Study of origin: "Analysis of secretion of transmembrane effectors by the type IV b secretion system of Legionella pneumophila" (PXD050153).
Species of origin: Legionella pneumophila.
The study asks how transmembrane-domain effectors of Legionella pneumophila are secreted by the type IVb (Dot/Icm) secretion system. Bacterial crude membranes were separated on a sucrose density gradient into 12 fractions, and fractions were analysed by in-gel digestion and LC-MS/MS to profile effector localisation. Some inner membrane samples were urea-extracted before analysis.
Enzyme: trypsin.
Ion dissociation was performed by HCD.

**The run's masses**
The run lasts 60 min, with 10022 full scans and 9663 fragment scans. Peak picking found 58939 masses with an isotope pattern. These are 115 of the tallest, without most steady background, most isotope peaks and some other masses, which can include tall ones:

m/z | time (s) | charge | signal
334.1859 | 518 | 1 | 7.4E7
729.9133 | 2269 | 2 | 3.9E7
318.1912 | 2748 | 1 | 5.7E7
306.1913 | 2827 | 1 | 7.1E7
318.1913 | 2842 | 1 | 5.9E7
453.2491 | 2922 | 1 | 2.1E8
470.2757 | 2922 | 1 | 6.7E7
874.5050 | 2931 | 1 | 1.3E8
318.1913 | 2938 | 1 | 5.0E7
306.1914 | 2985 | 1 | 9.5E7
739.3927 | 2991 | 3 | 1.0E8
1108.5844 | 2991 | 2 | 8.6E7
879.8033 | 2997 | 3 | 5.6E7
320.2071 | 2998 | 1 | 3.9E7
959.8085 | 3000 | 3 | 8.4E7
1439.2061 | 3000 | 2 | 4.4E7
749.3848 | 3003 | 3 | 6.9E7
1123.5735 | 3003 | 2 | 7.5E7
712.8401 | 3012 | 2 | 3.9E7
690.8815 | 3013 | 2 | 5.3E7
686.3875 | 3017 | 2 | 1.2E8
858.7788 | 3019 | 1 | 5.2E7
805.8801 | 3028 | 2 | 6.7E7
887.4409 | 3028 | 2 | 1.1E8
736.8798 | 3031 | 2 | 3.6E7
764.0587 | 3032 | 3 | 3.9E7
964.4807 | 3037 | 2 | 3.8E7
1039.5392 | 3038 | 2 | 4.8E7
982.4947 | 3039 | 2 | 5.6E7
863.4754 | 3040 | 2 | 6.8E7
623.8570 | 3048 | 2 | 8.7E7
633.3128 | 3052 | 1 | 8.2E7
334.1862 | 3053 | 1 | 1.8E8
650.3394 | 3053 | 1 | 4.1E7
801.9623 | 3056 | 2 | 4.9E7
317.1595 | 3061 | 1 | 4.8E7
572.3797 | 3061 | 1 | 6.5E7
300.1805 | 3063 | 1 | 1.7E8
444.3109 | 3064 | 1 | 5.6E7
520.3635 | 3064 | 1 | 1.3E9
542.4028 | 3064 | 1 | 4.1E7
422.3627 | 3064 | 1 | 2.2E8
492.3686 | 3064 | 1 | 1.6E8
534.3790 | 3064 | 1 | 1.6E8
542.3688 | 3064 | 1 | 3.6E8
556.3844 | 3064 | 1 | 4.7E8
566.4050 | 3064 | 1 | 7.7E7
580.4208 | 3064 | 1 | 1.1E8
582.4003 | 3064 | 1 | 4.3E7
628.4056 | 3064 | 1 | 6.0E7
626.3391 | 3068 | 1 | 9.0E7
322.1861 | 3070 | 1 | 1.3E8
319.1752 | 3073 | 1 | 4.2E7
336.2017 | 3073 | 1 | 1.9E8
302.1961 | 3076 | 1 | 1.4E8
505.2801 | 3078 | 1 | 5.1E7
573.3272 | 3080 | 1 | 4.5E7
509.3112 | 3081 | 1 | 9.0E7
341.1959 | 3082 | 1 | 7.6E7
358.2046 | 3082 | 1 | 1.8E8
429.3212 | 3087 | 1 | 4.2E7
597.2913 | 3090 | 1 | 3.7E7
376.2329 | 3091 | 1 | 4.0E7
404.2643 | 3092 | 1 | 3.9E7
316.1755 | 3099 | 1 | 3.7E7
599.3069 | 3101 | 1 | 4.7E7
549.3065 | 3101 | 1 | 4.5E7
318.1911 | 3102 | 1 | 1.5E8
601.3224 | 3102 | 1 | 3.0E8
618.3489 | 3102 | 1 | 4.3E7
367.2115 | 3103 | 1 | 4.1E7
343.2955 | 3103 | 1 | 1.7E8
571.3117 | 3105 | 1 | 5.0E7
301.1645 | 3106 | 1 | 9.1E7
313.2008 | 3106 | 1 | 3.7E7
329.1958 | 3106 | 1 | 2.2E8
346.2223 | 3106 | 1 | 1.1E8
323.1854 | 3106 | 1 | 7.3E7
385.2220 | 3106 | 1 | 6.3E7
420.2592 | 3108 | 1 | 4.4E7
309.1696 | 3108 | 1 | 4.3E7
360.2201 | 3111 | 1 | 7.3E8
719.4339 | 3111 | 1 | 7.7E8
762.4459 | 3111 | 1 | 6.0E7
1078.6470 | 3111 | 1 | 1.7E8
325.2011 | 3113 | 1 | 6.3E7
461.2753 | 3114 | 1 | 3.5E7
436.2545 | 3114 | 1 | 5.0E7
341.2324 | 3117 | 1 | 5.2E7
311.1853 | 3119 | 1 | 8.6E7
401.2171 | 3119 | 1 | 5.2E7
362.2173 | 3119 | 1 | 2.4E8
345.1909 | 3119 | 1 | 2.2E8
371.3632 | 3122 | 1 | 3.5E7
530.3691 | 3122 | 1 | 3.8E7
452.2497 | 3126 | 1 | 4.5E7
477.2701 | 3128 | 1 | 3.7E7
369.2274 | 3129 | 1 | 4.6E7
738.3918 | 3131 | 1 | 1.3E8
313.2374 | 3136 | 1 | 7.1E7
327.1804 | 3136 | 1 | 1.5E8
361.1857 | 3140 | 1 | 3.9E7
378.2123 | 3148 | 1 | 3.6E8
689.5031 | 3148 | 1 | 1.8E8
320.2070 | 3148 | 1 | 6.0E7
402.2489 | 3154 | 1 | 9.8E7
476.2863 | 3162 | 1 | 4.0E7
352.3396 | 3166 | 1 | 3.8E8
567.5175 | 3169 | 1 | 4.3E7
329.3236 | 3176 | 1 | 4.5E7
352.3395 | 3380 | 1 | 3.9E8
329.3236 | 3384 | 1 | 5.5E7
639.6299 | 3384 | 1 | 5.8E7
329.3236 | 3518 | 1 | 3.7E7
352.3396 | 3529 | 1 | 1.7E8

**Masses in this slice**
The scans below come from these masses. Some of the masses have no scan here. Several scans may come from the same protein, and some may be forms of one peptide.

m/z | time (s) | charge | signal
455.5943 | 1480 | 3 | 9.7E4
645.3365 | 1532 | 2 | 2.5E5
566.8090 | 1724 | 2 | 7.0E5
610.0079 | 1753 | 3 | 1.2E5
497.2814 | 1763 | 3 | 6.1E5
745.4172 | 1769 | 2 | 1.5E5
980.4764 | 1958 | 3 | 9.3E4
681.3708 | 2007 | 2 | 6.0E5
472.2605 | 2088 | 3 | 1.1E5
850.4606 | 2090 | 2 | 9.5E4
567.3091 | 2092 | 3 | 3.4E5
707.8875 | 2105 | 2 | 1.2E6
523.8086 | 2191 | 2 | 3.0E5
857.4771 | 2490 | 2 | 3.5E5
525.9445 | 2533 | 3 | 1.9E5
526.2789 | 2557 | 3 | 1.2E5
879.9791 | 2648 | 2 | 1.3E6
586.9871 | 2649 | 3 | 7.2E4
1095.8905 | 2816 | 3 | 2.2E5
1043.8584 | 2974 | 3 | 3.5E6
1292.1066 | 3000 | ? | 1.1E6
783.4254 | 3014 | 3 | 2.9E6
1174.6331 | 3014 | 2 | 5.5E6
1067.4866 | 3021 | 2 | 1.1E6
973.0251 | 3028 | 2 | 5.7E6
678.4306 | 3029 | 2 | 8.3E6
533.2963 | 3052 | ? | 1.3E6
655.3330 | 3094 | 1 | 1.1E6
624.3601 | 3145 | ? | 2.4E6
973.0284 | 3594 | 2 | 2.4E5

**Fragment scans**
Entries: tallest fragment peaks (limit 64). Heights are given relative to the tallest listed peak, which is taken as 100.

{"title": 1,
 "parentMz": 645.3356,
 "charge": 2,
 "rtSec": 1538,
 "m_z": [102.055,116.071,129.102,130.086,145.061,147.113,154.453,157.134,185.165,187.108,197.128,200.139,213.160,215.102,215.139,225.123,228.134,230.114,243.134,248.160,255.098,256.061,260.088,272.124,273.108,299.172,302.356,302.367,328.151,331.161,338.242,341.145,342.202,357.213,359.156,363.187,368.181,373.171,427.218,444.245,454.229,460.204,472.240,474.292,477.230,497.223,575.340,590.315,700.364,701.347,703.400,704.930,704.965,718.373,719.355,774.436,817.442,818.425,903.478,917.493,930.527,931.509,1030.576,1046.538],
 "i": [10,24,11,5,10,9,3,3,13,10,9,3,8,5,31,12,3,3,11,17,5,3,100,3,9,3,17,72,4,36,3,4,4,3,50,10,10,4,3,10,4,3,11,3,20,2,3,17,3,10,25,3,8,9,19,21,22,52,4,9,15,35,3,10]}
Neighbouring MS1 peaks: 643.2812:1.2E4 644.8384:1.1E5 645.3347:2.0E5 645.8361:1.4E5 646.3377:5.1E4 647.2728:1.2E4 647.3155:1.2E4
Candidate: SGDVIVQ[+0.9840]INDTK
Probability: 0.98
Identified fragments: y1-18 = 129.102, y1-17 = 130.086, b2 = 145.061, y1 = 147.113, internal VI-28 = 185.165, internal DV-28 = 187.108, internal IN-28 = 200.139, internal VI = 213.160, internal DV = 215.102, internal Q[+0.9840]I-28 = 215.139, internal IN = 228.134, internal Q[+0.9840]I = 243.134, y2 = 248.160, b3 = 260.088, internal GDV = 272.124, a4 = 331.161, b4-18 = 341.145, internal IVQ[+0.9840] = 342.202, b4 = 359.156, y3 = 363.187, a5 = 444.245, b5-18 = 454.229, y4-17 = 460.204, b5 = 472.240, y4 = 477.230, y5 = 590.315, y6-18 = 701.347, y6 = 719.355, y7 = 818.425, y8 = 931.509, y9 = 1030.576

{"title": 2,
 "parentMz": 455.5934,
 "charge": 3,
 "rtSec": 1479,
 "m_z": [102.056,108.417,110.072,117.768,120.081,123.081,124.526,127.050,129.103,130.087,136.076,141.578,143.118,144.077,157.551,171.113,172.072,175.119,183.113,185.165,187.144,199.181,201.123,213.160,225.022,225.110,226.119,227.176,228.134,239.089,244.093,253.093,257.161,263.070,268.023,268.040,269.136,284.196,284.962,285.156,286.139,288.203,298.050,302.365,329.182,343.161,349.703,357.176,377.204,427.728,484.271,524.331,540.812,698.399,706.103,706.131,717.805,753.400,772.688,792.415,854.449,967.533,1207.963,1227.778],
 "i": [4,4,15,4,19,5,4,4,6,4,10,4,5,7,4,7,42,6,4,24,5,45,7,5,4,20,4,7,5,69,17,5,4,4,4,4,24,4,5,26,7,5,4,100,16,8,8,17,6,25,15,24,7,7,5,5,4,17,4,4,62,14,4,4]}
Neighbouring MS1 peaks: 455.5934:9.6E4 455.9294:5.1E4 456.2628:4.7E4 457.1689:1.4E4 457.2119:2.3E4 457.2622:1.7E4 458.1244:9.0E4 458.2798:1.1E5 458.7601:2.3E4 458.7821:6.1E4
Candidate: NGIIITNDHVIR
Probability: 0.99
Identified fragments: H immonium = 110.072, a2 = 144.077, b2 = 172.072, y1 = 175.119, a3 = 257.161, internal GII = 284.196, b3 = 285.156, y2 = 288.203, internal ITN = 329.182, y6^2 = 377.204, y7^2 = 427.728, y8^2 = 484.271, y4 = 524.331, y9^2 = 540.812, y6 = 753.400, y7 = 854.449, y8 = 967.533

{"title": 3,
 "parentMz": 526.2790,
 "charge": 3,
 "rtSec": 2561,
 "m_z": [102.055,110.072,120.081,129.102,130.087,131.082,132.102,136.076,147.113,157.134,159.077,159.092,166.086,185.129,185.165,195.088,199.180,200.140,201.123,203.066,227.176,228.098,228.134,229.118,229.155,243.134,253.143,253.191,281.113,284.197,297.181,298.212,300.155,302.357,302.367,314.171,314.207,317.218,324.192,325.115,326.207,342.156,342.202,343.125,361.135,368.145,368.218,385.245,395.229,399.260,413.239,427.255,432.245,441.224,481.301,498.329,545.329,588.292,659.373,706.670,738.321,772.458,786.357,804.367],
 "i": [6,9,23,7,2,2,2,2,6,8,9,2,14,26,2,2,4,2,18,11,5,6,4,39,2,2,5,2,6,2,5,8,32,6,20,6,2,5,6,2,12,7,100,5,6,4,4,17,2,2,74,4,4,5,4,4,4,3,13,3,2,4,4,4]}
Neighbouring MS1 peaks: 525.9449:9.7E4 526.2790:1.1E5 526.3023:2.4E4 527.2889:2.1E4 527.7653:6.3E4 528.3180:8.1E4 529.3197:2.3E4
Candidate: GHFVFSEINIDGLK via the M+1 peak
Probability: 0.99
Identified fragments: E immonium = 102.055, H immonium = 110.072, F immonium = 120.081, y1-18 = 129.102, y1-17 = 130.087, y1 = 147.113, b2 = 195.088, y3 = 317.218, b3 = 342.156, y4 = 432.245, b4 = 441.224, y5 = 545.329, b5 = 588.292, y6 = 659.373, y7 = 772.458, b7-18 = 786.357, b7 = 804.367

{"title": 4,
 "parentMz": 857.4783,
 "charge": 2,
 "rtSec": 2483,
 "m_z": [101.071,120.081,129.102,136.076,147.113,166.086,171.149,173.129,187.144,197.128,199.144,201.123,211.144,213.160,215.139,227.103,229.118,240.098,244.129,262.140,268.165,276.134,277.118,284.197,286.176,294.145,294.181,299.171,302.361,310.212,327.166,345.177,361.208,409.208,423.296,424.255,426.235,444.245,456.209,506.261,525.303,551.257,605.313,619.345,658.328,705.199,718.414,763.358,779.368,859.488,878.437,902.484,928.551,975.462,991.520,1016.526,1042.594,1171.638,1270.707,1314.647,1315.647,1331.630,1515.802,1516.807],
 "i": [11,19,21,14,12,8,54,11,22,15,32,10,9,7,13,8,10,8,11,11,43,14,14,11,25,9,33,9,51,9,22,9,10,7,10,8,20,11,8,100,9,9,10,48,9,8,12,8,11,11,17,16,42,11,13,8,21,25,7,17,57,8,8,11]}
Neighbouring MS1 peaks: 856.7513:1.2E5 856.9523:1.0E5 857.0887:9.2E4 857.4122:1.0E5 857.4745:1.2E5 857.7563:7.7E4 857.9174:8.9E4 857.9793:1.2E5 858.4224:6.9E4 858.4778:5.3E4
Candidate: VVSGTVENPIVLPDFK
Probability: 0.99
Identified fragments: F immonium = 120.081, y1-18 = 129.102, y1 = 147.113, a2 = 171.149, internal TV-28 = 173.129, b2 = 199.144, internal TV = 201.123, internal PI = 211.144, internal IV = 213.160, internal VE = 229.118, internal VSG = 244.129, b3-18 = 268.165, b3 = 286.176, y2 = 294.181, internal PIV = 310.212, internal VSGT = 345.177, y3 = 409.208, internal PIVL = 423.296, internal NPIV = 424.255, b5-18 = 426.235, b5 = 444.245, y4 = 506.261, b6-18 = 525.303, y5 = 619.345, y6 = 718.414, y8 = 928.551, y9 = 1042.594, y10 = 1171.638, y11 = 1270.707, y14 = 1515.802, y14+i = 1516.807

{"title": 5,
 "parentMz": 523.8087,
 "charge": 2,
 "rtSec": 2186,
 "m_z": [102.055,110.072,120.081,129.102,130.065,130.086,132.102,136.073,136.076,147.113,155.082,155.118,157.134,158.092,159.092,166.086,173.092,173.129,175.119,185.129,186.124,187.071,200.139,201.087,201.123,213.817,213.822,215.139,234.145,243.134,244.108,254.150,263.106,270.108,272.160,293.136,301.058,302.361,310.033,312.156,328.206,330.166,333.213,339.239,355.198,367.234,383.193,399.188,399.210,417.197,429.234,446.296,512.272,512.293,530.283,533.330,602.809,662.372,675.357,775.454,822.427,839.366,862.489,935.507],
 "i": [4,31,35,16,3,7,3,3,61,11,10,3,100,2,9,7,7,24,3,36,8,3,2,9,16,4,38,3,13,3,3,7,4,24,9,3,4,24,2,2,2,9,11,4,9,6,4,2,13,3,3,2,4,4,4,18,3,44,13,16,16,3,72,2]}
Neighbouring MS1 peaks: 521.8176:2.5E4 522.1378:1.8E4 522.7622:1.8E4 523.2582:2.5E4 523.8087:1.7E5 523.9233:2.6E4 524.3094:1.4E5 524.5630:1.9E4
Candidate: ALSIESLVSK
Probability: 0.99
Identified fragments: E immonium = 102.055, y1-18 = 129.102, y1-17 = 130.086, y1 = 147.113, a2 = 157.134, internal LS-28 = 173.129, b2 = 185.129, internal LS = 201.123, internal IE-28 = 215.139, y2 = 234.145, internal IE = 243.134, b3-18 = 254.150, b3 = 272.160, internal SIE-18 = 312.156, internal SIE = 330.166, y3 = 333.213, b4-18 = 367.234, internal SIES = 417.197, internal ESLV = 429.234, y4 = 446.296, y5 = 533.330, y6 = 662.372, y7 = 775.454, y8 = 862.489
Likely interfering peptide: EAYPGDIFYLHSR (3+), giving y1 = 175.119, b2 = 201.087, y3 = 399.210, y4 = 512.293, y5 = 675.357, y6 = 822.427, y7 = 935.507

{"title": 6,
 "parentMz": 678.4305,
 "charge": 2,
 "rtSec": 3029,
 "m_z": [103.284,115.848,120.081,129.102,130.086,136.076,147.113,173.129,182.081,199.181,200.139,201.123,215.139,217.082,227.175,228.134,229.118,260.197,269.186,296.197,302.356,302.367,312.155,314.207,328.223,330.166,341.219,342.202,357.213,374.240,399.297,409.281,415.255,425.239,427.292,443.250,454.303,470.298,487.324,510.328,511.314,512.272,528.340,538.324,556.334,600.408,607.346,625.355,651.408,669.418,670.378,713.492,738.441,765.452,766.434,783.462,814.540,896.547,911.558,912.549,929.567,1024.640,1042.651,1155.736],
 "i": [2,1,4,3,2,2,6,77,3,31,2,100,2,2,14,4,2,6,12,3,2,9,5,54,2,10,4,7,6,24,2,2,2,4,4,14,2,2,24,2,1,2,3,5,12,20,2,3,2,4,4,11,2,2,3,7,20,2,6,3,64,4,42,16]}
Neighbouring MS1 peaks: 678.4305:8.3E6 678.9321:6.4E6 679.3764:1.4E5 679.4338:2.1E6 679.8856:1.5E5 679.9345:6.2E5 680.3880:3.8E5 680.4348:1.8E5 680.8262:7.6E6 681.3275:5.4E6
Candidate: SLLIDTLLLNLK
Probability: 0.99
Identified fragments: y1-18 = 129.102, y1-17 = 130.086, y1 = 147.113, a2 = 173.129, internal LL-28 = 199.181, internal LN-28 = 200.139, b2 = 201.123, internal TL = 215.139, internal DT = 217.082, internal LL = 227.175, internal LN = 228.134, internal ID = 229.118, y2 = 260.197, b3-18 = 296.197, internal IDT-18 = 312.155, b3 = 314.207, internal TLL = 328.223, internal IDT = 330.166, internal LLN = 341.219, internal LID = 342.202, y3-17 = 357.213, y3 = 374.240, a4 = 399.297, b4-18 = 409.281, b4 = 427.292, internal LIDT = 443.250, internal LLLN = 454.303, y4-17 = 470.298, y4 = 487.324, y5 = 600.408, b6-18 = 625.355, p-18^2 = 669.418, y6 = 713.492, b7-18 = 738.441, y7 = 814.540, y8-18 = 911.558, y8-17 = 912.549, y8 = 929.567, y9-18 = 1024.640, y9 = 1042.651, y10 = 1155.736

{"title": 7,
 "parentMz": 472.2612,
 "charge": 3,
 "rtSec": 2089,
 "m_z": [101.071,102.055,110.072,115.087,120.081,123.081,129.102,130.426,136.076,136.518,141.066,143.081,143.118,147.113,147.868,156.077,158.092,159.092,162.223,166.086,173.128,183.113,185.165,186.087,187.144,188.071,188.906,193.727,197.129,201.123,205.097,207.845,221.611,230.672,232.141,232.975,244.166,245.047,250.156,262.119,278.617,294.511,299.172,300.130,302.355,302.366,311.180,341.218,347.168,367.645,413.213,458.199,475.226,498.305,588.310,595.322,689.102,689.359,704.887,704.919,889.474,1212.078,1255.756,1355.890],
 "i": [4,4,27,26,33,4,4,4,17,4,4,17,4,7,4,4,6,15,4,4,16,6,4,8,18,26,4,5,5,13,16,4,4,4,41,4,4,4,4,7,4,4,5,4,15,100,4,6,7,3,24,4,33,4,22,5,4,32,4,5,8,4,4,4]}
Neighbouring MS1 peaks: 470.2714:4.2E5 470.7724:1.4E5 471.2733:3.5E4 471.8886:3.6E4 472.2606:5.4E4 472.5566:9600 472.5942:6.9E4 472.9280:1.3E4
Candidate: NANLITVTLQDGR
Probability: 0.99
Identified fragments: Q immonium = 101.071, a2 = 158.092, b2 = 186.087, y2 = 232.141, internal ANL = 299.172, b3 = 300.130, internal NLI = 341.218, y3 = 347.168, b4 = 413.213, y4-17 = 458.199, y4 = 475.226, y5 = 588.310, y6 = 689.359, y8 = 889.474

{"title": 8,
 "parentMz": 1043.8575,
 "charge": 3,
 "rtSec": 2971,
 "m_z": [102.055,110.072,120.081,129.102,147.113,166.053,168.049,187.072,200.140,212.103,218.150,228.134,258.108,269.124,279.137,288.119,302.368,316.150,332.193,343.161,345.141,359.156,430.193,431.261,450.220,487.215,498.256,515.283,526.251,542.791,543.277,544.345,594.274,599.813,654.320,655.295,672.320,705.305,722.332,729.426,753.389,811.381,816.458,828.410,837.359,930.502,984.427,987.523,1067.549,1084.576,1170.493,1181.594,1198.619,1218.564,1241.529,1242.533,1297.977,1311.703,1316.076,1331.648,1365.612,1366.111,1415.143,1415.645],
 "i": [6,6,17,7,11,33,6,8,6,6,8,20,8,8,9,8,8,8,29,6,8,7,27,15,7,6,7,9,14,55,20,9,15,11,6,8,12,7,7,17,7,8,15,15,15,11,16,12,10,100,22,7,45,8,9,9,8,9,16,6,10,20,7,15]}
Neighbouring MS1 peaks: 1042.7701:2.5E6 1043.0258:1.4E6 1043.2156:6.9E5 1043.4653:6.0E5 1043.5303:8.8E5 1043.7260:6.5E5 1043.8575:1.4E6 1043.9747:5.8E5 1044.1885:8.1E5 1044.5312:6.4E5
Candidate: SDLNIEGVENFIQTDAAINPGNSGGALVNAK via the M+1 peak
Probability: 0.98
Identified fragments: E immonium = 102.055, F immonium = 120.081, y1-18 = 129.102, y1 = 147.113, internal EG = 187.072, y2-18 = 200.140, internal NP = 212.103, y2 = 218.150, internal LN = 228.134, internal DAA = 258.108, internal NPG = 269.124, internal TDA = 288.119, b3 = 316.150, y3 = 332.193, internal DLN = 343.161, internal QTD = 345.141, internal TDAA = 359.156, b4 = 430.193, y4 = 431.261, a5 = 515.283, b5-17 = 526.251, y12^2 = 542.791, b5 = 543.277, y5 = 544.345, y13^2 = 599.813, b6-17 = 655.295, b6 = 672.320, y8 = 729.426, b8-17 = 811.381, y9 = 816.458, b8 = 828.410, y10 = 930.502, y11 = 987.523, y12-17 = 1067.549, y12 = 1084.576, y13-17 = 1181.594, y13 = 1198.619, b11 = 1218.564, y14 = 1311.703, b12 = 1331.648

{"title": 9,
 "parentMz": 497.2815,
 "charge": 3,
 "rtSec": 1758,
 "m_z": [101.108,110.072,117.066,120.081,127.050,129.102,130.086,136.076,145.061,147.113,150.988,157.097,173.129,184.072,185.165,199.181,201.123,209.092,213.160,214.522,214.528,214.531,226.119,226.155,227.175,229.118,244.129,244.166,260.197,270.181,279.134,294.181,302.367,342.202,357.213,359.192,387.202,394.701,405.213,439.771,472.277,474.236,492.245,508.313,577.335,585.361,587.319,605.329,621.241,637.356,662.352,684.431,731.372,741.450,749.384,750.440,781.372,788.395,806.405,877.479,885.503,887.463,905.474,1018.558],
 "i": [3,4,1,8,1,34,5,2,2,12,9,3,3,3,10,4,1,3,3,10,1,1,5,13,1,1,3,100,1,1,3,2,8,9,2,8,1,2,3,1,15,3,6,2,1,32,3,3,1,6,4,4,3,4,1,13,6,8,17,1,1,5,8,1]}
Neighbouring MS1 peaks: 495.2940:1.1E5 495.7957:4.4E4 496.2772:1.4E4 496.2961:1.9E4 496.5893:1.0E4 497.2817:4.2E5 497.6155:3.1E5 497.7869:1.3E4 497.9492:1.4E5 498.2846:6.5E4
Candidate: KFESIGSGVIIDPK
Probability: 0.99
Identified fragments: a1 = 101.108, internal GS-28 = 117.066, F immonium = 120.081, internal GS-18 = 127.050, y1-18 = 129.102, y1-17 = 130.086, internal GS = 145.061, y1 = 147.113, internal GV = 157.097, internal SI-28 = 173.129, internal VI-28 = 185.165, internal II-28 = 199.181, internal SI = 201.123, internal VI = 213.160, internal SGV-18 = 226.119, y2-18 = 226.155, internal II = 227.175, internal ID = 229.118, internal SGV = 244.129, y2 = 244.166, internal GVI = 270.181, internal IID = 342.202, internal SGVI = 357.213, y3 = 359.192, b3-18 = 387.202, b8-18^2 = 394.701, b3 = 405.213, y4 = 472.277, b4-18 = 474.236, b4 = 492.245, a5 = 577.335, y5 = 585.361, b5-18 = 587.319, b5 = 605.329, b6 = 662.352, y6 = 684.431, b7-18 = 731.372, y7 = 741.450, b7 = 749.384, b8-18 = 788.395, b8 = 806.405, a9 = 877.479, y9 = 885.503, b9-18 = 887.463, b9 = 905.474, b10 = 1018.558

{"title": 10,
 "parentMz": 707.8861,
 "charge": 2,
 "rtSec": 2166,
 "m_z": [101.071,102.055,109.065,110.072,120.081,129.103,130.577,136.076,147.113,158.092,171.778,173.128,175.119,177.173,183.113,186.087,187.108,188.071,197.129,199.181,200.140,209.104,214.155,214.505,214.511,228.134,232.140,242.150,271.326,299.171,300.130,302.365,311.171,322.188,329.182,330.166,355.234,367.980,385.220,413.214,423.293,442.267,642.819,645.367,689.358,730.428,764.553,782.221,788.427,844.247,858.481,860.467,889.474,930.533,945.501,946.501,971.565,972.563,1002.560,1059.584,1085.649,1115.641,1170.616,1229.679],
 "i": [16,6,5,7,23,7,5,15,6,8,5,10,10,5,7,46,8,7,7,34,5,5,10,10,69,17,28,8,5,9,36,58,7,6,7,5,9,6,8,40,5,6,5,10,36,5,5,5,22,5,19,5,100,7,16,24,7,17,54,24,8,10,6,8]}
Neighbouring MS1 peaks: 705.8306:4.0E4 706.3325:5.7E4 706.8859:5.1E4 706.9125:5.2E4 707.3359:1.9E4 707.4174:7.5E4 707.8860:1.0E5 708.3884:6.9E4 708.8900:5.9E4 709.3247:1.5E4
The same neutral mass as scan 7, at another charge. Recurring here: that scan's b2, b3, b4, y2, y6 and y8.
Candidate: NANLITVTLQDGR
Probability: 0.99
Identified fragments: Q immonium = 101.071, a2 = 158.092, y1 = 175.119, b2 = 186.087, internal NL-28 = 200.140, internal LQ-28 = 214.155, internal NL = 228.134, y2 = 232.140, internal LQ = 242.150, internal ANL = 299.171, b3 = 300.130, a4 = 385.220, b4 = 413.214, internal NLIT = 442.267, y6 = 689.358, y7 = 788.427, y8 = 889.474, y9 = 1002.560, y10 = 1115.641, y11 = 1229.679

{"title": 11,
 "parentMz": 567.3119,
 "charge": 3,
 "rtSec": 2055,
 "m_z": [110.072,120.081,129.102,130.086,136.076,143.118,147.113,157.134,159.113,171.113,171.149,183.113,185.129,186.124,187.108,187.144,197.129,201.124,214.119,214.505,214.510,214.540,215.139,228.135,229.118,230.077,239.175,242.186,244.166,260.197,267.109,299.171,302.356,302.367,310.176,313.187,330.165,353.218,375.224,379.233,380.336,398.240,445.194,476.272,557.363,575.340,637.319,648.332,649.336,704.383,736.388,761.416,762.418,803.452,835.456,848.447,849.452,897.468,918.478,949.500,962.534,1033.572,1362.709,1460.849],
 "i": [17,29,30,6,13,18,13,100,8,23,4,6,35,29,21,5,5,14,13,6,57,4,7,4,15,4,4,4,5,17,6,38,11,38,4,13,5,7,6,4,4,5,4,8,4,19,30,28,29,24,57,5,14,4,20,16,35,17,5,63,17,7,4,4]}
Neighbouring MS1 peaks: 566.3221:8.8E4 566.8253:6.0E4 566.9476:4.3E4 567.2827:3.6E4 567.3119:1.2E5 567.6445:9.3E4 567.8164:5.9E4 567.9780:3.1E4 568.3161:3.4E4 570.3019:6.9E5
Candidate: DNKPLTLDVEVTDIK
Probability: 0.90
Identified fragments: y1-18 = 129.102, y1-17 = 130.086, y1 = 147.113, b2 = 230.077, y2-18 = 242.186, y2 = 260.197, y3 = 375.224, y4 = 476.272, y5 = 575.340, y6 = 704.383, y7 = 803.452, b8 = 897.468, y8 = 918.478

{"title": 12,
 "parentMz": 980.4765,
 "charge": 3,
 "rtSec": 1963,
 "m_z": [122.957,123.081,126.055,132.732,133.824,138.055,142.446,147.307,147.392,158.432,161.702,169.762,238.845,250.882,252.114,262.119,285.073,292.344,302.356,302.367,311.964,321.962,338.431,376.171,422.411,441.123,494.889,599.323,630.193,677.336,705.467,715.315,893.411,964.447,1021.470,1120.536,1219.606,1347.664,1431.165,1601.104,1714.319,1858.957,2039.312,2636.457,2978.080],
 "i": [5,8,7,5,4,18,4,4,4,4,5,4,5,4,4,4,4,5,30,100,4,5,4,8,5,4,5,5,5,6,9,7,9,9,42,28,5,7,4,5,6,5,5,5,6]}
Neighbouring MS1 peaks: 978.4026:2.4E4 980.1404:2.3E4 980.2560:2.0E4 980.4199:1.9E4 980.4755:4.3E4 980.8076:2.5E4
Candidate: NFEQESPPHGNVVGVQVVGASETSAGWR via the M+1 peak
Probability: 0.85
Alternative assignments: another sequence or form (0.15)
Identified fragments: b2 = 262.119, y6 = 677.336, y8 = 893.411, y9 = 964.447, y10 = 1021.470, y11 = 1120.536, y12 = 1219.606, y13 = 1347.664

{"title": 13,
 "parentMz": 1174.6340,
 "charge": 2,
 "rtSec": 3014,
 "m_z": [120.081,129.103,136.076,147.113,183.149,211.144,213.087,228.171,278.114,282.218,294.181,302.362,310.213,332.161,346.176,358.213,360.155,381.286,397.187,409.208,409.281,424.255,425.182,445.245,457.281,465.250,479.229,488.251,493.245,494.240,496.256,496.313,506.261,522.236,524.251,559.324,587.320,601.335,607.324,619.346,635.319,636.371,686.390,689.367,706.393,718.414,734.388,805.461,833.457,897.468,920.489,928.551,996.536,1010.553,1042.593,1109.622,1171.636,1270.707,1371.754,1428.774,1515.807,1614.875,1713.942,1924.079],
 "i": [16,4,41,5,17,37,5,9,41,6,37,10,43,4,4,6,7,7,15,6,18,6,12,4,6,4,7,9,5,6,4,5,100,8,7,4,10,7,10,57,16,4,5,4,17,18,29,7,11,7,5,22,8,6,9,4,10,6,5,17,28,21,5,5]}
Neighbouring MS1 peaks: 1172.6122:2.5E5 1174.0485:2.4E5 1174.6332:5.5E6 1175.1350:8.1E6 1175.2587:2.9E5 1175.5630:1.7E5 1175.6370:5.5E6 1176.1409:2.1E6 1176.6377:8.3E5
Relative to scan 4, this peptide measures about 634.31 Da heavier. Shared peaks include that scan's y4, y5, y6, y8, y9, y10, y11 and y14. Shifted by that mass: that scan's b2 to 833.457 (b8 here), b3 to 920.489 (b9 here).
Candidate: GGYFPLVVSGTVENPIVLPDFK
Probability: 0.99
Identified fragments: F immonium = 120.081, y1-18 = 129.103, Y immonium = 136.076, y1 = 147.113, internal PL-28 = 183.149, internal PL = 211.144, internal PD = 213.087, b3 = 278.114, y2 = 294.181, internal PLV = 310.213, internal FPL = 358.213, internal PDF = 360.155, a4 = 397.187, y3 = 409.208, internal PLVV = 409.281, internal NPIV = 424.255, b4 = 425.182, internal FPLV = 457.281, y4-18 = 488.251, a5 = 494.240, internal PLVVS = 496.313, y4 = 506.261, b5 = 522.236, y5-18 = 601.335, a6 = 607.324, y5 = 619.346, b6 = 635.319, a7 = 706.393, y6 = 718.414, b7 = 734.388, a8 = 805.461, b8 = 833.457, b9 = 920.489, y8 = 928.551, y9 = 1042.593, y10 = 1171.636, y11 = 1270.707, y12 = 1371.754, y13 = 1428.774, y14 = 1515.807, y15 = 1614.875, y16 = 1713.942, y18 = 1924.079

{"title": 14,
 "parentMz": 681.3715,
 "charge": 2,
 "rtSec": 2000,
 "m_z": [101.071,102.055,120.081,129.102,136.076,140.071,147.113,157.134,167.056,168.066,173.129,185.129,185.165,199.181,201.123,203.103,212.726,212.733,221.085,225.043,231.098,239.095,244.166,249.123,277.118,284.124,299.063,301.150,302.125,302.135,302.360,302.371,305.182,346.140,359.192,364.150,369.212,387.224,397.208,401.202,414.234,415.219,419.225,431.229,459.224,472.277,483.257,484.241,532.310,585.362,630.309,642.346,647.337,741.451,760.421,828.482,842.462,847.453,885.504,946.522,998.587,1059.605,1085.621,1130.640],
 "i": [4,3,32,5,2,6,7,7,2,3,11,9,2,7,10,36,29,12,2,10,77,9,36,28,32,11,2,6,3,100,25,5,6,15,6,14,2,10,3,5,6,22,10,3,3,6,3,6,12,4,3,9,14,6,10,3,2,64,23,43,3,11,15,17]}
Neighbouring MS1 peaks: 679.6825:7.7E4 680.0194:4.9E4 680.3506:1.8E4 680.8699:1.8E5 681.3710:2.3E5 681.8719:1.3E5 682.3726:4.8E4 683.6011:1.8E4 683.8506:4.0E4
Compared with scan 9, this peptide measures about 128.09 Da lighter. The peaks in common include scan 9's y1, y2, y3, y4, y5, y7 and y9. Shifted by that mass: that scan's b3 to 277.118 (b2 here), b4 to 364.150 (b3 here).
Candidate: FESIGSGVIIDPK
Probability: 0.99
Identified fragments: E immonium = 102.055, F immonium = 120.081, y1-18 = 129.102, y1 = 147.113, y2 = 244.166, a2 = 249.123, b2 = 277.118, internal GSGV = 301.150, b3-18 = 346.140, y3 = 359.192, b3 = 364.150, b4-18 = 459.224, y4 = 472.277, y5 = 585.362, y7 = 741.451, y8 = 828.482, y9 = 885.504, y10 = 998.587, y11 = 1085.621
Likely interfering peptide: TEALVSIDINSAK (2+), giving b2 = 231.098, b3 = 302.135, y3 = 305.182, b4 = 415.219, y4 = 419.225, y5 = 532.310, y6 = 647.337, y7 = 760.421, y8 = 847.453, y9 = 946.522, y10 = 1059.605, y11 = 1130.640

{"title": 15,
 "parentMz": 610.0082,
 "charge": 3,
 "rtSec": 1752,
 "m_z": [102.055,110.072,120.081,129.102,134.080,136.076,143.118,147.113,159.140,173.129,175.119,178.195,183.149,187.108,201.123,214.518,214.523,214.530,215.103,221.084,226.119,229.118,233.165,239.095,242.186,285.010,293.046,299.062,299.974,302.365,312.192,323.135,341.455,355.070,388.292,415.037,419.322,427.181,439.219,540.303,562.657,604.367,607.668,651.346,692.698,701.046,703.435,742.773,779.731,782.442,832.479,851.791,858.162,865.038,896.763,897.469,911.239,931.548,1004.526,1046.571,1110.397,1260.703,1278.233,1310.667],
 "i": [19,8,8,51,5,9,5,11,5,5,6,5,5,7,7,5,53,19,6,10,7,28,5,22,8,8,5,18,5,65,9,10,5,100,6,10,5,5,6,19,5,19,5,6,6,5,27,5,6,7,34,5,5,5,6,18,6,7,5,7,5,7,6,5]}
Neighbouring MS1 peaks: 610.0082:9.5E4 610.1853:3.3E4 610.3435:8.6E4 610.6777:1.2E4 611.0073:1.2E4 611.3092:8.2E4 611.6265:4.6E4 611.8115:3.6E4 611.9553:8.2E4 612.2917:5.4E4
Relative to scan 11, this peptide measures about 128.09 Da heavier. Shared peaks include that scan's b8 and y1. Shifted by that mass: that scan's y2 to 388.292 (y3 here), y4 to 604.367 (y5 here), y5 to 703.435 (y6 here), y6 to 832.479 (y7 here), y7 to 931.548 (y8 here).
Candidate: DNKPLTLDVEVTDIKK
Probability: 0.99
Identified fragments: E immonium = 102.055, y1-18 = 129.102, y1 = 147.113, y3 = 388.292, y5 = 604.367, b6-18 = 651.346, y6 = 703.435, b7 = 782.442, y7 = 832.479, b8 = 897.469, y8 = 931.548, y9 = 1046.571, y11 = 1260.703

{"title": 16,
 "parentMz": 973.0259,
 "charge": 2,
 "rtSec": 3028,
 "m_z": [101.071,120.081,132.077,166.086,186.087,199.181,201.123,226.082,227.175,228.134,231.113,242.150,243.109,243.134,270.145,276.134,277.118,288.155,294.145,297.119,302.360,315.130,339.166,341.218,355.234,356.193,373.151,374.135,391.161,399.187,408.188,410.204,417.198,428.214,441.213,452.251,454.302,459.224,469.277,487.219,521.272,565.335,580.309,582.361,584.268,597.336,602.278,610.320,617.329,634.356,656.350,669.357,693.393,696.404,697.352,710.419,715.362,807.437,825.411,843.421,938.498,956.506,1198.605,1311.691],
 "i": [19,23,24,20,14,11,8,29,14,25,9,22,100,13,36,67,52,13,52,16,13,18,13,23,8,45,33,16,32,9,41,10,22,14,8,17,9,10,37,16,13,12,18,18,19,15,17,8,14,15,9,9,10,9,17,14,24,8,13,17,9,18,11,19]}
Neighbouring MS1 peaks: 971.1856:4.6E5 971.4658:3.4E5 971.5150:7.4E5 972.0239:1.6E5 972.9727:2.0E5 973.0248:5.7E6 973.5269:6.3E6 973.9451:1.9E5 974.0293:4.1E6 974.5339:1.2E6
Candidate: SSIEGQLQIQNILLNQF
Probability: 0.99
Identified fragments: Q immonium = 101.071, F immonium = 120.081, y1 = 166.086, b3-18 = 270.145, y2-18 = 276.134, y2-17 = 277.118, b3 = 288.155, y2 = 294.145, internal EGQ-18 = 297.119, internal EGQ = 315.130, internal NIL = 341.218, internal LQI = 355.234, internal IQN = 356.193, y3-17 = 391.161, b4-18 = 399.187, y3 = 408.188, b4 = 417.198, internal IEGQ = 428.214, internal NILL = 454.302, internal IQNI = 469.277, y4 = 521.272, b6-18 = 584.268, b6 = 602.278, y5-17 = 617.329, y5 = 634.356, b7-18 = 697.352, b7 = 715.362, b8-18 = 825.411, b8 = 843.421, b9-18 = 938.498, b9 = 956.506, b11 = 1198.605, b12 = 1311.691

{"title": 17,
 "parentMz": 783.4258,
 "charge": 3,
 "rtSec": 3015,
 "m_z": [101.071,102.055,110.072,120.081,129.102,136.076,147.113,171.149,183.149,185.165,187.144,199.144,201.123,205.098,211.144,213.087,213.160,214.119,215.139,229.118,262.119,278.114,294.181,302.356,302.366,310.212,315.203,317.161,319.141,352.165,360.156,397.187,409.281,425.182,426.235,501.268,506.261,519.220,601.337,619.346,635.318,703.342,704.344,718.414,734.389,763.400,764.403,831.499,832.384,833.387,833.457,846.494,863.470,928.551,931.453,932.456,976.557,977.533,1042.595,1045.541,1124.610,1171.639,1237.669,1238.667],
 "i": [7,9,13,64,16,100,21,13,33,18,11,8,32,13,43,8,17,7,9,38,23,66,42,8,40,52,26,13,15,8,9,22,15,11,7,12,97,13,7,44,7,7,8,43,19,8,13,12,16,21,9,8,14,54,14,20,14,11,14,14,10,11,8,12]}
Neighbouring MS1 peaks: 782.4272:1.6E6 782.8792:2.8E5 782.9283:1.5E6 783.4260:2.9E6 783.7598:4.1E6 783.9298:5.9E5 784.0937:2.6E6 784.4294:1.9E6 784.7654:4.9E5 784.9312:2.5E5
Same neutral mass as scan 13, in a different charge state and at about the same time. Shared peaks include scan 13's y1, y2, y4, y5, y6, y8, y9 and y10.
Candidate: GGYFPLVVSGTVENPIVLPDFK
Probability: 0.99
Identified fragments: E immonium = 102.055, F immonium = 120.081, y1-18 = 129.102, Y immonium = 136.076, y1 = 147.113, internal VV-28 = 171.149, internal PL-28 = 183.149, internal LV-28 = 185.165, internal VV = 199.144, internal TV = 201.123, internal PL = 211.144, internal PD = 213.087, internal LV = 213.160, internal VE = 229.118, b3 = 278.114, y2 = 294.181, internal PLV = 310.212, internal PDF = 360.156, a4 = 397.187, internal PLVV = 409.281, b4 = 425.182, y4 = 506.261, y5-18 = 601.337, y5 = 619.346, b6 = 635.318, y6 = 718.414, b7 = 734.389, y7 = 831.499, b8 = 833.457, y8 = 928.551, y9 = 1042.595, y10 = 1171.639

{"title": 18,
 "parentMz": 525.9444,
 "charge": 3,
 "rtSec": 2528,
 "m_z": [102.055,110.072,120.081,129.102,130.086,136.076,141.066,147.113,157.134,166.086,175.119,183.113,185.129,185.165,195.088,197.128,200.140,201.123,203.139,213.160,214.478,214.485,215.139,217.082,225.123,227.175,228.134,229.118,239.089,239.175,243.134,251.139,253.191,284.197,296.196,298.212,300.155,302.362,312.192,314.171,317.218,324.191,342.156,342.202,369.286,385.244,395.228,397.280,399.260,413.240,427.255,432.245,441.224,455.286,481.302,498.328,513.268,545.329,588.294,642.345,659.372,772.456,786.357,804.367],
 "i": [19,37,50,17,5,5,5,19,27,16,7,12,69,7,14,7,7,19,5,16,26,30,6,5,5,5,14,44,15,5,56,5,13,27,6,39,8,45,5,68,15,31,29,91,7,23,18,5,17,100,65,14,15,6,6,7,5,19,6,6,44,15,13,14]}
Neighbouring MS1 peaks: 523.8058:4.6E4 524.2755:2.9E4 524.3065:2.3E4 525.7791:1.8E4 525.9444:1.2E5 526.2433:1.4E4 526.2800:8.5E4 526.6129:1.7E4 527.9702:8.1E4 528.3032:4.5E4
Candidate: GHFVFSEINIDGLK
Probability: 0.99
Identified fragments: E immonium = 102.055, H immonium = 110.072, F immonium = 120.081, y1-18 = 129.102, y1-17 = 130.086, y1 = 147.113, b2 = 195.088, y3 = 317.218, b3 = 342.156, y4 = 432.245, b4 = 441.224, y5 = 545.329, b5 = 588.294, y6-17 = 642.345, y6 = 659.372, y7 = 772.456, b7-18 = 786.357, b7 = 804.367

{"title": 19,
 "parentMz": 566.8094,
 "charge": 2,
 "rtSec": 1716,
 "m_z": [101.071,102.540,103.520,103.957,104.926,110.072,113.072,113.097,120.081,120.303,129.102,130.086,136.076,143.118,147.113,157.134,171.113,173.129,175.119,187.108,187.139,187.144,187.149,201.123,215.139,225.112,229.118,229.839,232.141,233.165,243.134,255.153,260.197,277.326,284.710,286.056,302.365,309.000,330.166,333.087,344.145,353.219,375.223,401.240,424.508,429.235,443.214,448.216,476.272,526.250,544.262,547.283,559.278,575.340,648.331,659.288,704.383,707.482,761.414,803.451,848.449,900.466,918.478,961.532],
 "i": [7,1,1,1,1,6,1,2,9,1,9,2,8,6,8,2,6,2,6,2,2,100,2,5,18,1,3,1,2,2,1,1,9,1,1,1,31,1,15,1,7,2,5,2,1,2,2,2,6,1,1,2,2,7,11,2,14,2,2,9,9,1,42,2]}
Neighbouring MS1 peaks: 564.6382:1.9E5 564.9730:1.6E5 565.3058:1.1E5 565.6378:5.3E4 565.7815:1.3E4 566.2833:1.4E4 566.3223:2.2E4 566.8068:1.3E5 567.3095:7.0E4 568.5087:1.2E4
Against scan 11, this peptide measures about 567.31 Da lighter. The peaks in common include scan 11's y1, y2, y3, y4, y5, y6, y7 and y8. Moved by the same mass: scan 11's b8 to 330.166 (b3 here).
Candidate: TLDVEVTDIK
Probability: 0.99
Identified fragments: y1-18 = 129.102, y1-17 = 130.086, y1 = 147.113, internal VT-28 = 173.129, a2 = 187.144, internal VT = 201.123, b2 = 215.139, internal LD = 229.118, y2 = 260.197, b3 = 330.166, internal DVE = 344.145, y3 = 375.223, a4 = 401.240, b4 = 429.235, internal DVEV = 443.214, y4 = 476.272, y5 = 575.340, y6 = 704.383, y7 = 803.451, y8-18 = 900.466, y8 = 918.478

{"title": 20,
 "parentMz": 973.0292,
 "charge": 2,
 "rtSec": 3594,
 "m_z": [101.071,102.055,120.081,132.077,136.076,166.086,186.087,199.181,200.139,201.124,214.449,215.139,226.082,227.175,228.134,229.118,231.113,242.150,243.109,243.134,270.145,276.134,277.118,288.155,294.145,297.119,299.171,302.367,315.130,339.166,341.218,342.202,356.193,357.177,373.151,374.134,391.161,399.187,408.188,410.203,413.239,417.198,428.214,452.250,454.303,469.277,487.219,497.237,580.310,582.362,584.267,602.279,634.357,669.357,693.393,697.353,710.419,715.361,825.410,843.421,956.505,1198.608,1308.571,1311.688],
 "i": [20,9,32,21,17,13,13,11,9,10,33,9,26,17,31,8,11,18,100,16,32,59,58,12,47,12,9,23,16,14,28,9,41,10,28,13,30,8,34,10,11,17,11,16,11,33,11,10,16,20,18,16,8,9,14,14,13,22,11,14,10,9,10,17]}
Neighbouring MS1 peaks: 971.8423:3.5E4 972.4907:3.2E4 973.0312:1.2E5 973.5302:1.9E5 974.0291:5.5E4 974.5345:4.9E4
Same precursor as scan 16, but 9 min later. Recurring here: that scan's b8, b9, b11, b12, y1, y2, y3 and y5.
Candidate: SSIEGQLQIQNILLNQF
Probability: 0.99
Identified fragments: Q immonium = 101.071, E immonium = 102.055, F immonium = 120.081, y1 = 166.086, b3-18 = 270.145, y2-18 = 276.134, y2-17 = 277.118, b3 = 288.155, y2 = 294.145, internal EGQ-18 = 297.119, internal GQL = 299.171, internal EGQ = 315.130, internal NIL = 341.218, internal IQN = 356.193, y3-17 = 391.161, b4-18 = 399.187, y3 = 408.188, b4 = 417.198, internal IEGQ = 428.214, internal NILL = 454.303, internal IQNI = 469.277, b6-18 = 584.267, b6 = 602.279, y5 = 634.357, b7-18 = 697.353, b7 = 715.361, b8-18 = 825.410, b8 = 843.421, b9 = 956.505, b11 = 1198.608, b12 = 1311.688

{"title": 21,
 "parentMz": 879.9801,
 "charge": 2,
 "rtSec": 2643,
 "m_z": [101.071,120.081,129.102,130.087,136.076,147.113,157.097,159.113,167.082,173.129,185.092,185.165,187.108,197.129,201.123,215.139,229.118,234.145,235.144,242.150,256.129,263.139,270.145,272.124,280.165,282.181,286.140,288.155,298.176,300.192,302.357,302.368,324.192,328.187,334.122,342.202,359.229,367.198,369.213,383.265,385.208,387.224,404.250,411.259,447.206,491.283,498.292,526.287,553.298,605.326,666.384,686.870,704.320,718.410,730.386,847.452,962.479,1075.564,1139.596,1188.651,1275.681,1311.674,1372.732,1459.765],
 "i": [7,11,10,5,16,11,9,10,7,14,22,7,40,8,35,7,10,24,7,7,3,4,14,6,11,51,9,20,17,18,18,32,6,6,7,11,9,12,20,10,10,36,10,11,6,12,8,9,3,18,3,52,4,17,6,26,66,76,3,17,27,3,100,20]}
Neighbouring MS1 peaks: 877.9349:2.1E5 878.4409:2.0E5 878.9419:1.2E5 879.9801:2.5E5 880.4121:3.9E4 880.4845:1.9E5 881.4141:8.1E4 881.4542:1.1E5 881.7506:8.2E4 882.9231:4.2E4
Candidate: VSLSPSIIDELNSGISK
Probability: 0.99
Identified fragments: y1-18 = 129.102, y1-17 = 130.087, y1 = 147.113, internal SP-28 = 157.097, a2 = 159.113, internal SP-18 = 167.082, internal SL-28 = 173.129, internal SP = 185.092, b2 = 187.108, internal SL = 201.123, internal ID = 229.118, y2 = 234.145, internal SLS-18 = 270.145, internal SPS = 272.124, internal LSP-18 = 280.165, b3-18 = 282.181, internal SLS = 288.155, internal LSP = 298.176, b3 = 300.192, internal IID = 342.202, a4 = 359.229, b4-18 = 369.213, internal SLSP = 385.208, b4 = 387.224, y4 = 404.250, internal PSII = 411.259, y5 = 491.283, internal PSIID = 526.287, b6-18 = 553.298, y6 = 605.326, b7-18 = 666.384, y13^2 = 686.870, y7 = 718.410, y14^2 = 730.386, y8 = 847.452, y9 = 962.479, y10 = 1075.564, y11 = 1188.651, y12 = 1275.681, y13 = 1372.732, y14 = 1459.765

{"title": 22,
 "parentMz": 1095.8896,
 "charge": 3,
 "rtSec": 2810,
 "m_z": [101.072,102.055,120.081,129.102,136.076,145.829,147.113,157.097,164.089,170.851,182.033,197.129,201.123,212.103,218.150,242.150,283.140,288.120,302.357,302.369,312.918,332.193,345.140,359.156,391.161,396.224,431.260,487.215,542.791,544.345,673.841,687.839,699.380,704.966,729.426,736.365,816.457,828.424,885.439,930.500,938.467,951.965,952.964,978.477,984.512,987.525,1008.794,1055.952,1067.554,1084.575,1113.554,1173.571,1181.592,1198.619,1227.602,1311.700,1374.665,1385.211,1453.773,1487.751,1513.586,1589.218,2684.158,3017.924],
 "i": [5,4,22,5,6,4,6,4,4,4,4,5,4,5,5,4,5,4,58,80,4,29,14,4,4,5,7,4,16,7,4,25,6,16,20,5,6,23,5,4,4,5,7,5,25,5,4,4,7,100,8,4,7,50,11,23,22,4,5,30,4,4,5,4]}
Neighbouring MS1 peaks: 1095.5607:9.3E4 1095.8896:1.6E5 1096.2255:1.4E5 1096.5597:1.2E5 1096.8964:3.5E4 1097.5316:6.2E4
Candidate: RSDLNIEGVENFIQTDAAINPGNSGGALVNAK via the M+1 peak
Probability: 0.99
Identified fragments: Q immonium = 101.072, E immonium = 102.055, F immonium = 120.081, y1-18 = 129.102, y1 = 147.113, internal GV = 157.097, y2-17 = 201.123, internal NP = 212.103, y2 = 218.150, internal IQ = 242.150, internal TDA = 288.120, y3 = 332.193, internal QTD = 345.140, internal TDAA = 359.156, internal ENF = 391.161, internal AINP = 396.224, y4 = 431.260, y12^2 = 542.791, y5 = 544.345, b12^2 = 687.839, b6 = 699.380, y8 = 729.426, y9 = 816.457, b7 = 828.424, b8 = 885.439, y10 = 930.500, b17^2 = 951.965, b18-18^2 = 978.477, b9 = 984.512, y11 = 987.525, y12-17 = 1067.554, y12 = 1084.575, b10 = 1113.554, y13-17 = 1181.592, y13 = 1198.619, b11 = 1227.602, y14 = 1311.700, b12 = 1374.665, y16 = 1453.773, b13 = 1487.751

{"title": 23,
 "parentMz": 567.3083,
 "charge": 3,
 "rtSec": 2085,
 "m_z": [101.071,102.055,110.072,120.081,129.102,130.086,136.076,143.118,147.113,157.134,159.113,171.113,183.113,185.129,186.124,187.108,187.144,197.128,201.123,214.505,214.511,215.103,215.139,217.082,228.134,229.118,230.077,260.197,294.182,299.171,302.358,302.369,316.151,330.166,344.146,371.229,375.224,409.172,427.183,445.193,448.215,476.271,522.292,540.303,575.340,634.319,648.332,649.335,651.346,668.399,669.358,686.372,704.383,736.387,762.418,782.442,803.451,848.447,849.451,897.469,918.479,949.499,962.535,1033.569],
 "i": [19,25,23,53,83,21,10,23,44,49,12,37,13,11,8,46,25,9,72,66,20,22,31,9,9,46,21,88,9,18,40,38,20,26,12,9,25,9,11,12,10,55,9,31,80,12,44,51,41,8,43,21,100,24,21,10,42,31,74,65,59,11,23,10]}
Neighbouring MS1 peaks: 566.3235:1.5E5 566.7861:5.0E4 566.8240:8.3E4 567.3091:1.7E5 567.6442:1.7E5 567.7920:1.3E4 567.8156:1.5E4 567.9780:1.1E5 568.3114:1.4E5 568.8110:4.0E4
The same precursor as scan 11. Shared peaks include scan 11's y1, y2, y3, y4, y5, y6, y7 and y8.
Candidate: DNKPLTLDVEVTDIK
Probability: 0.99
Identified fragments: E immonium = 102.055, y1-18 = 129.102, y1-17 = 130.086, y1 = 147.113, b2 = 230.077, y2 = 260.197, internal VTD = 316.151, internal TLD = 330.166, internal DVE = 344.146, y3 = 375.224, internal EVTD = 445.193, y4 = 476.271, internal PLTLD = 540.303, y5 = 575.340, b6-18 = 651.346, b6 = 669.358, y6-18 = 686.372, y6 = 704.383, b7 = 782.442, y7 = 803.451, b8 = 897.469, y8 = 918.479

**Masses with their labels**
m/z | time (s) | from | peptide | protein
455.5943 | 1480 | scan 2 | NGIIITNDHVIR | Do family serine endopeptidase (A0AAN5PFR8)
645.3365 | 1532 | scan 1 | SGDVIVQ[+0.9840]INDTK | Do family serine endopeptidase (A0AAN5PFR8)
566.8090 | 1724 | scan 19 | TLDVEVTDIK | Do family serine endopeptidase (A0AAN5PFR8)
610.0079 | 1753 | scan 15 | DNKPLTLDVEVTDIKK | Do family serine endopeptidase (A0AAN5PFR8)
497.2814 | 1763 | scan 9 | KFESIGSGVIIDPK | Do family serine endopeptidase (A0AAN5PFR8)
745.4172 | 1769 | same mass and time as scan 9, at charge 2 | KFESIGSGVIIDPK | Do family serine endopeptidase (A0AAN5PFR8)
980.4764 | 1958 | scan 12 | NFEQESPPHGNVVGVQVVGASETSAGWR via the M+1 peak | Do family serine endopeptidase (A0AAN5PFR8)
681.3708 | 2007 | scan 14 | FESIGSGVIIDPK | Do family serine endopeptidase (A0AAN5PFR8)
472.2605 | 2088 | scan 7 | NANLITVTLQDGR | Do family serine endopeptidase (A0AAN5PFR8)
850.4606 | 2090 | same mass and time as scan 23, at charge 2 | DNKPLTLDVEVTDIK | Do family serine endopeptidase (A0AAN5PFR8)
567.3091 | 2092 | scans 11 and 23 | DNKPLTLDVEVTDIK | Do family serine endopeptidase (A0AAN5PFR8)
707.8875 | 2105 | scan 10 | NANLITVTLQDGR | Do family serine endopeptidase (A0AAN5PFR8)
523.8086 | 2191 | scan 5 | ALSIESLVSK | AsmA domain-containing protein (Q5ZX33)
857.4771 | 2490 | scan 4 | VVSGTVENPIVLPDFK | AsmA domain-containing protein (Q5ZX33)
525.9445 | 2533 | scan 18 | GHFVFSEINIDGLK | AsmA domain-containing protein (Q5ZX33)
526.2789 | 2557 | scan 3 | GHFVFSEINIDGLK via the M+1 peak | AsmA domain-containing protein (Q5ZX33)
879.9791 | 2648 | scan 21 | VSLSPSIIDELNSGISK | AsmA domain-containing protein (Q5ZX33)
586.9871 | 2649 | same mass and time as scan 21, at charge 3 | VSLSPSIIDELNSGISK | AsmA domain-containing protein (Q5ZX33)
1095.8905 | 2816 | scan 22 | RSDLNIEGVENFIQTDAAINPGNSGGALVNAK via the M+1 peak | Do family serine endopeptidase (A0AAN5PFR8)
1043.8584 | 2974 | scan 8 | SDLNIEGVENFIQTDAAINPGNSGGALVNAK via the M+1 peak | Do family serine endopeptidase (A0AAN5PFR8)
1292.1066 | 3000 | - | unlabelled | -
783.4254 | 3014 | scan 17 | GGYFPLVVSGTVENPIVLPDFK | AsmA domain-containing protein (Q5ZX33)
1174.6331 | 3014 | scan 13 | GGYFPLVVSGTVENPIVLPDFK | AsmA domain-containing protein (Q5ZX33)
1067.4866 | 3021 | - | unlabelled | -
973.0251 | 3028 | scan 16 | SSIEGQLQIQNILLNQF | AsmA domain-containing protein (Q5ZX33)
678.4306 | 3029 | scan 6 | SLLIDTLLLNLK | AsmA domain-containing protein (Q5ZX33)
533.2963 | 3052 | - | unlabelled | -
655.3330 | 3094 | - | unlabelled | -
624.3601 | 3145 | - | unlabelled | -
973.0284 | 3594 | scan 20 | SSIEGQLQIQNILLNQF | AsmA domain-containing protein (Q5ZX33)

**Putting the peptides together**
- Scans 1, 2, 7, 8, 9, 10, 11, 12, 14, 15, 19, 22 and 23: 11 peptides of Do family serine endopeptidase (JBJ86_02010, A0AAN5PFR8). These scans cover residues 89-127, 197-228, 317-328, 355-370 and 389-416 of its 466 residues.
- Scans 3, 4, 5, 6, 13, 16, 17, 18, 20 and 21: 7 peptides of AsmA domain-containing protein (lpg0900, Q5ZX33). These scans cover residues 92-103, 110-123, 221-254, 337-346 and 470-491 of its 522 residues.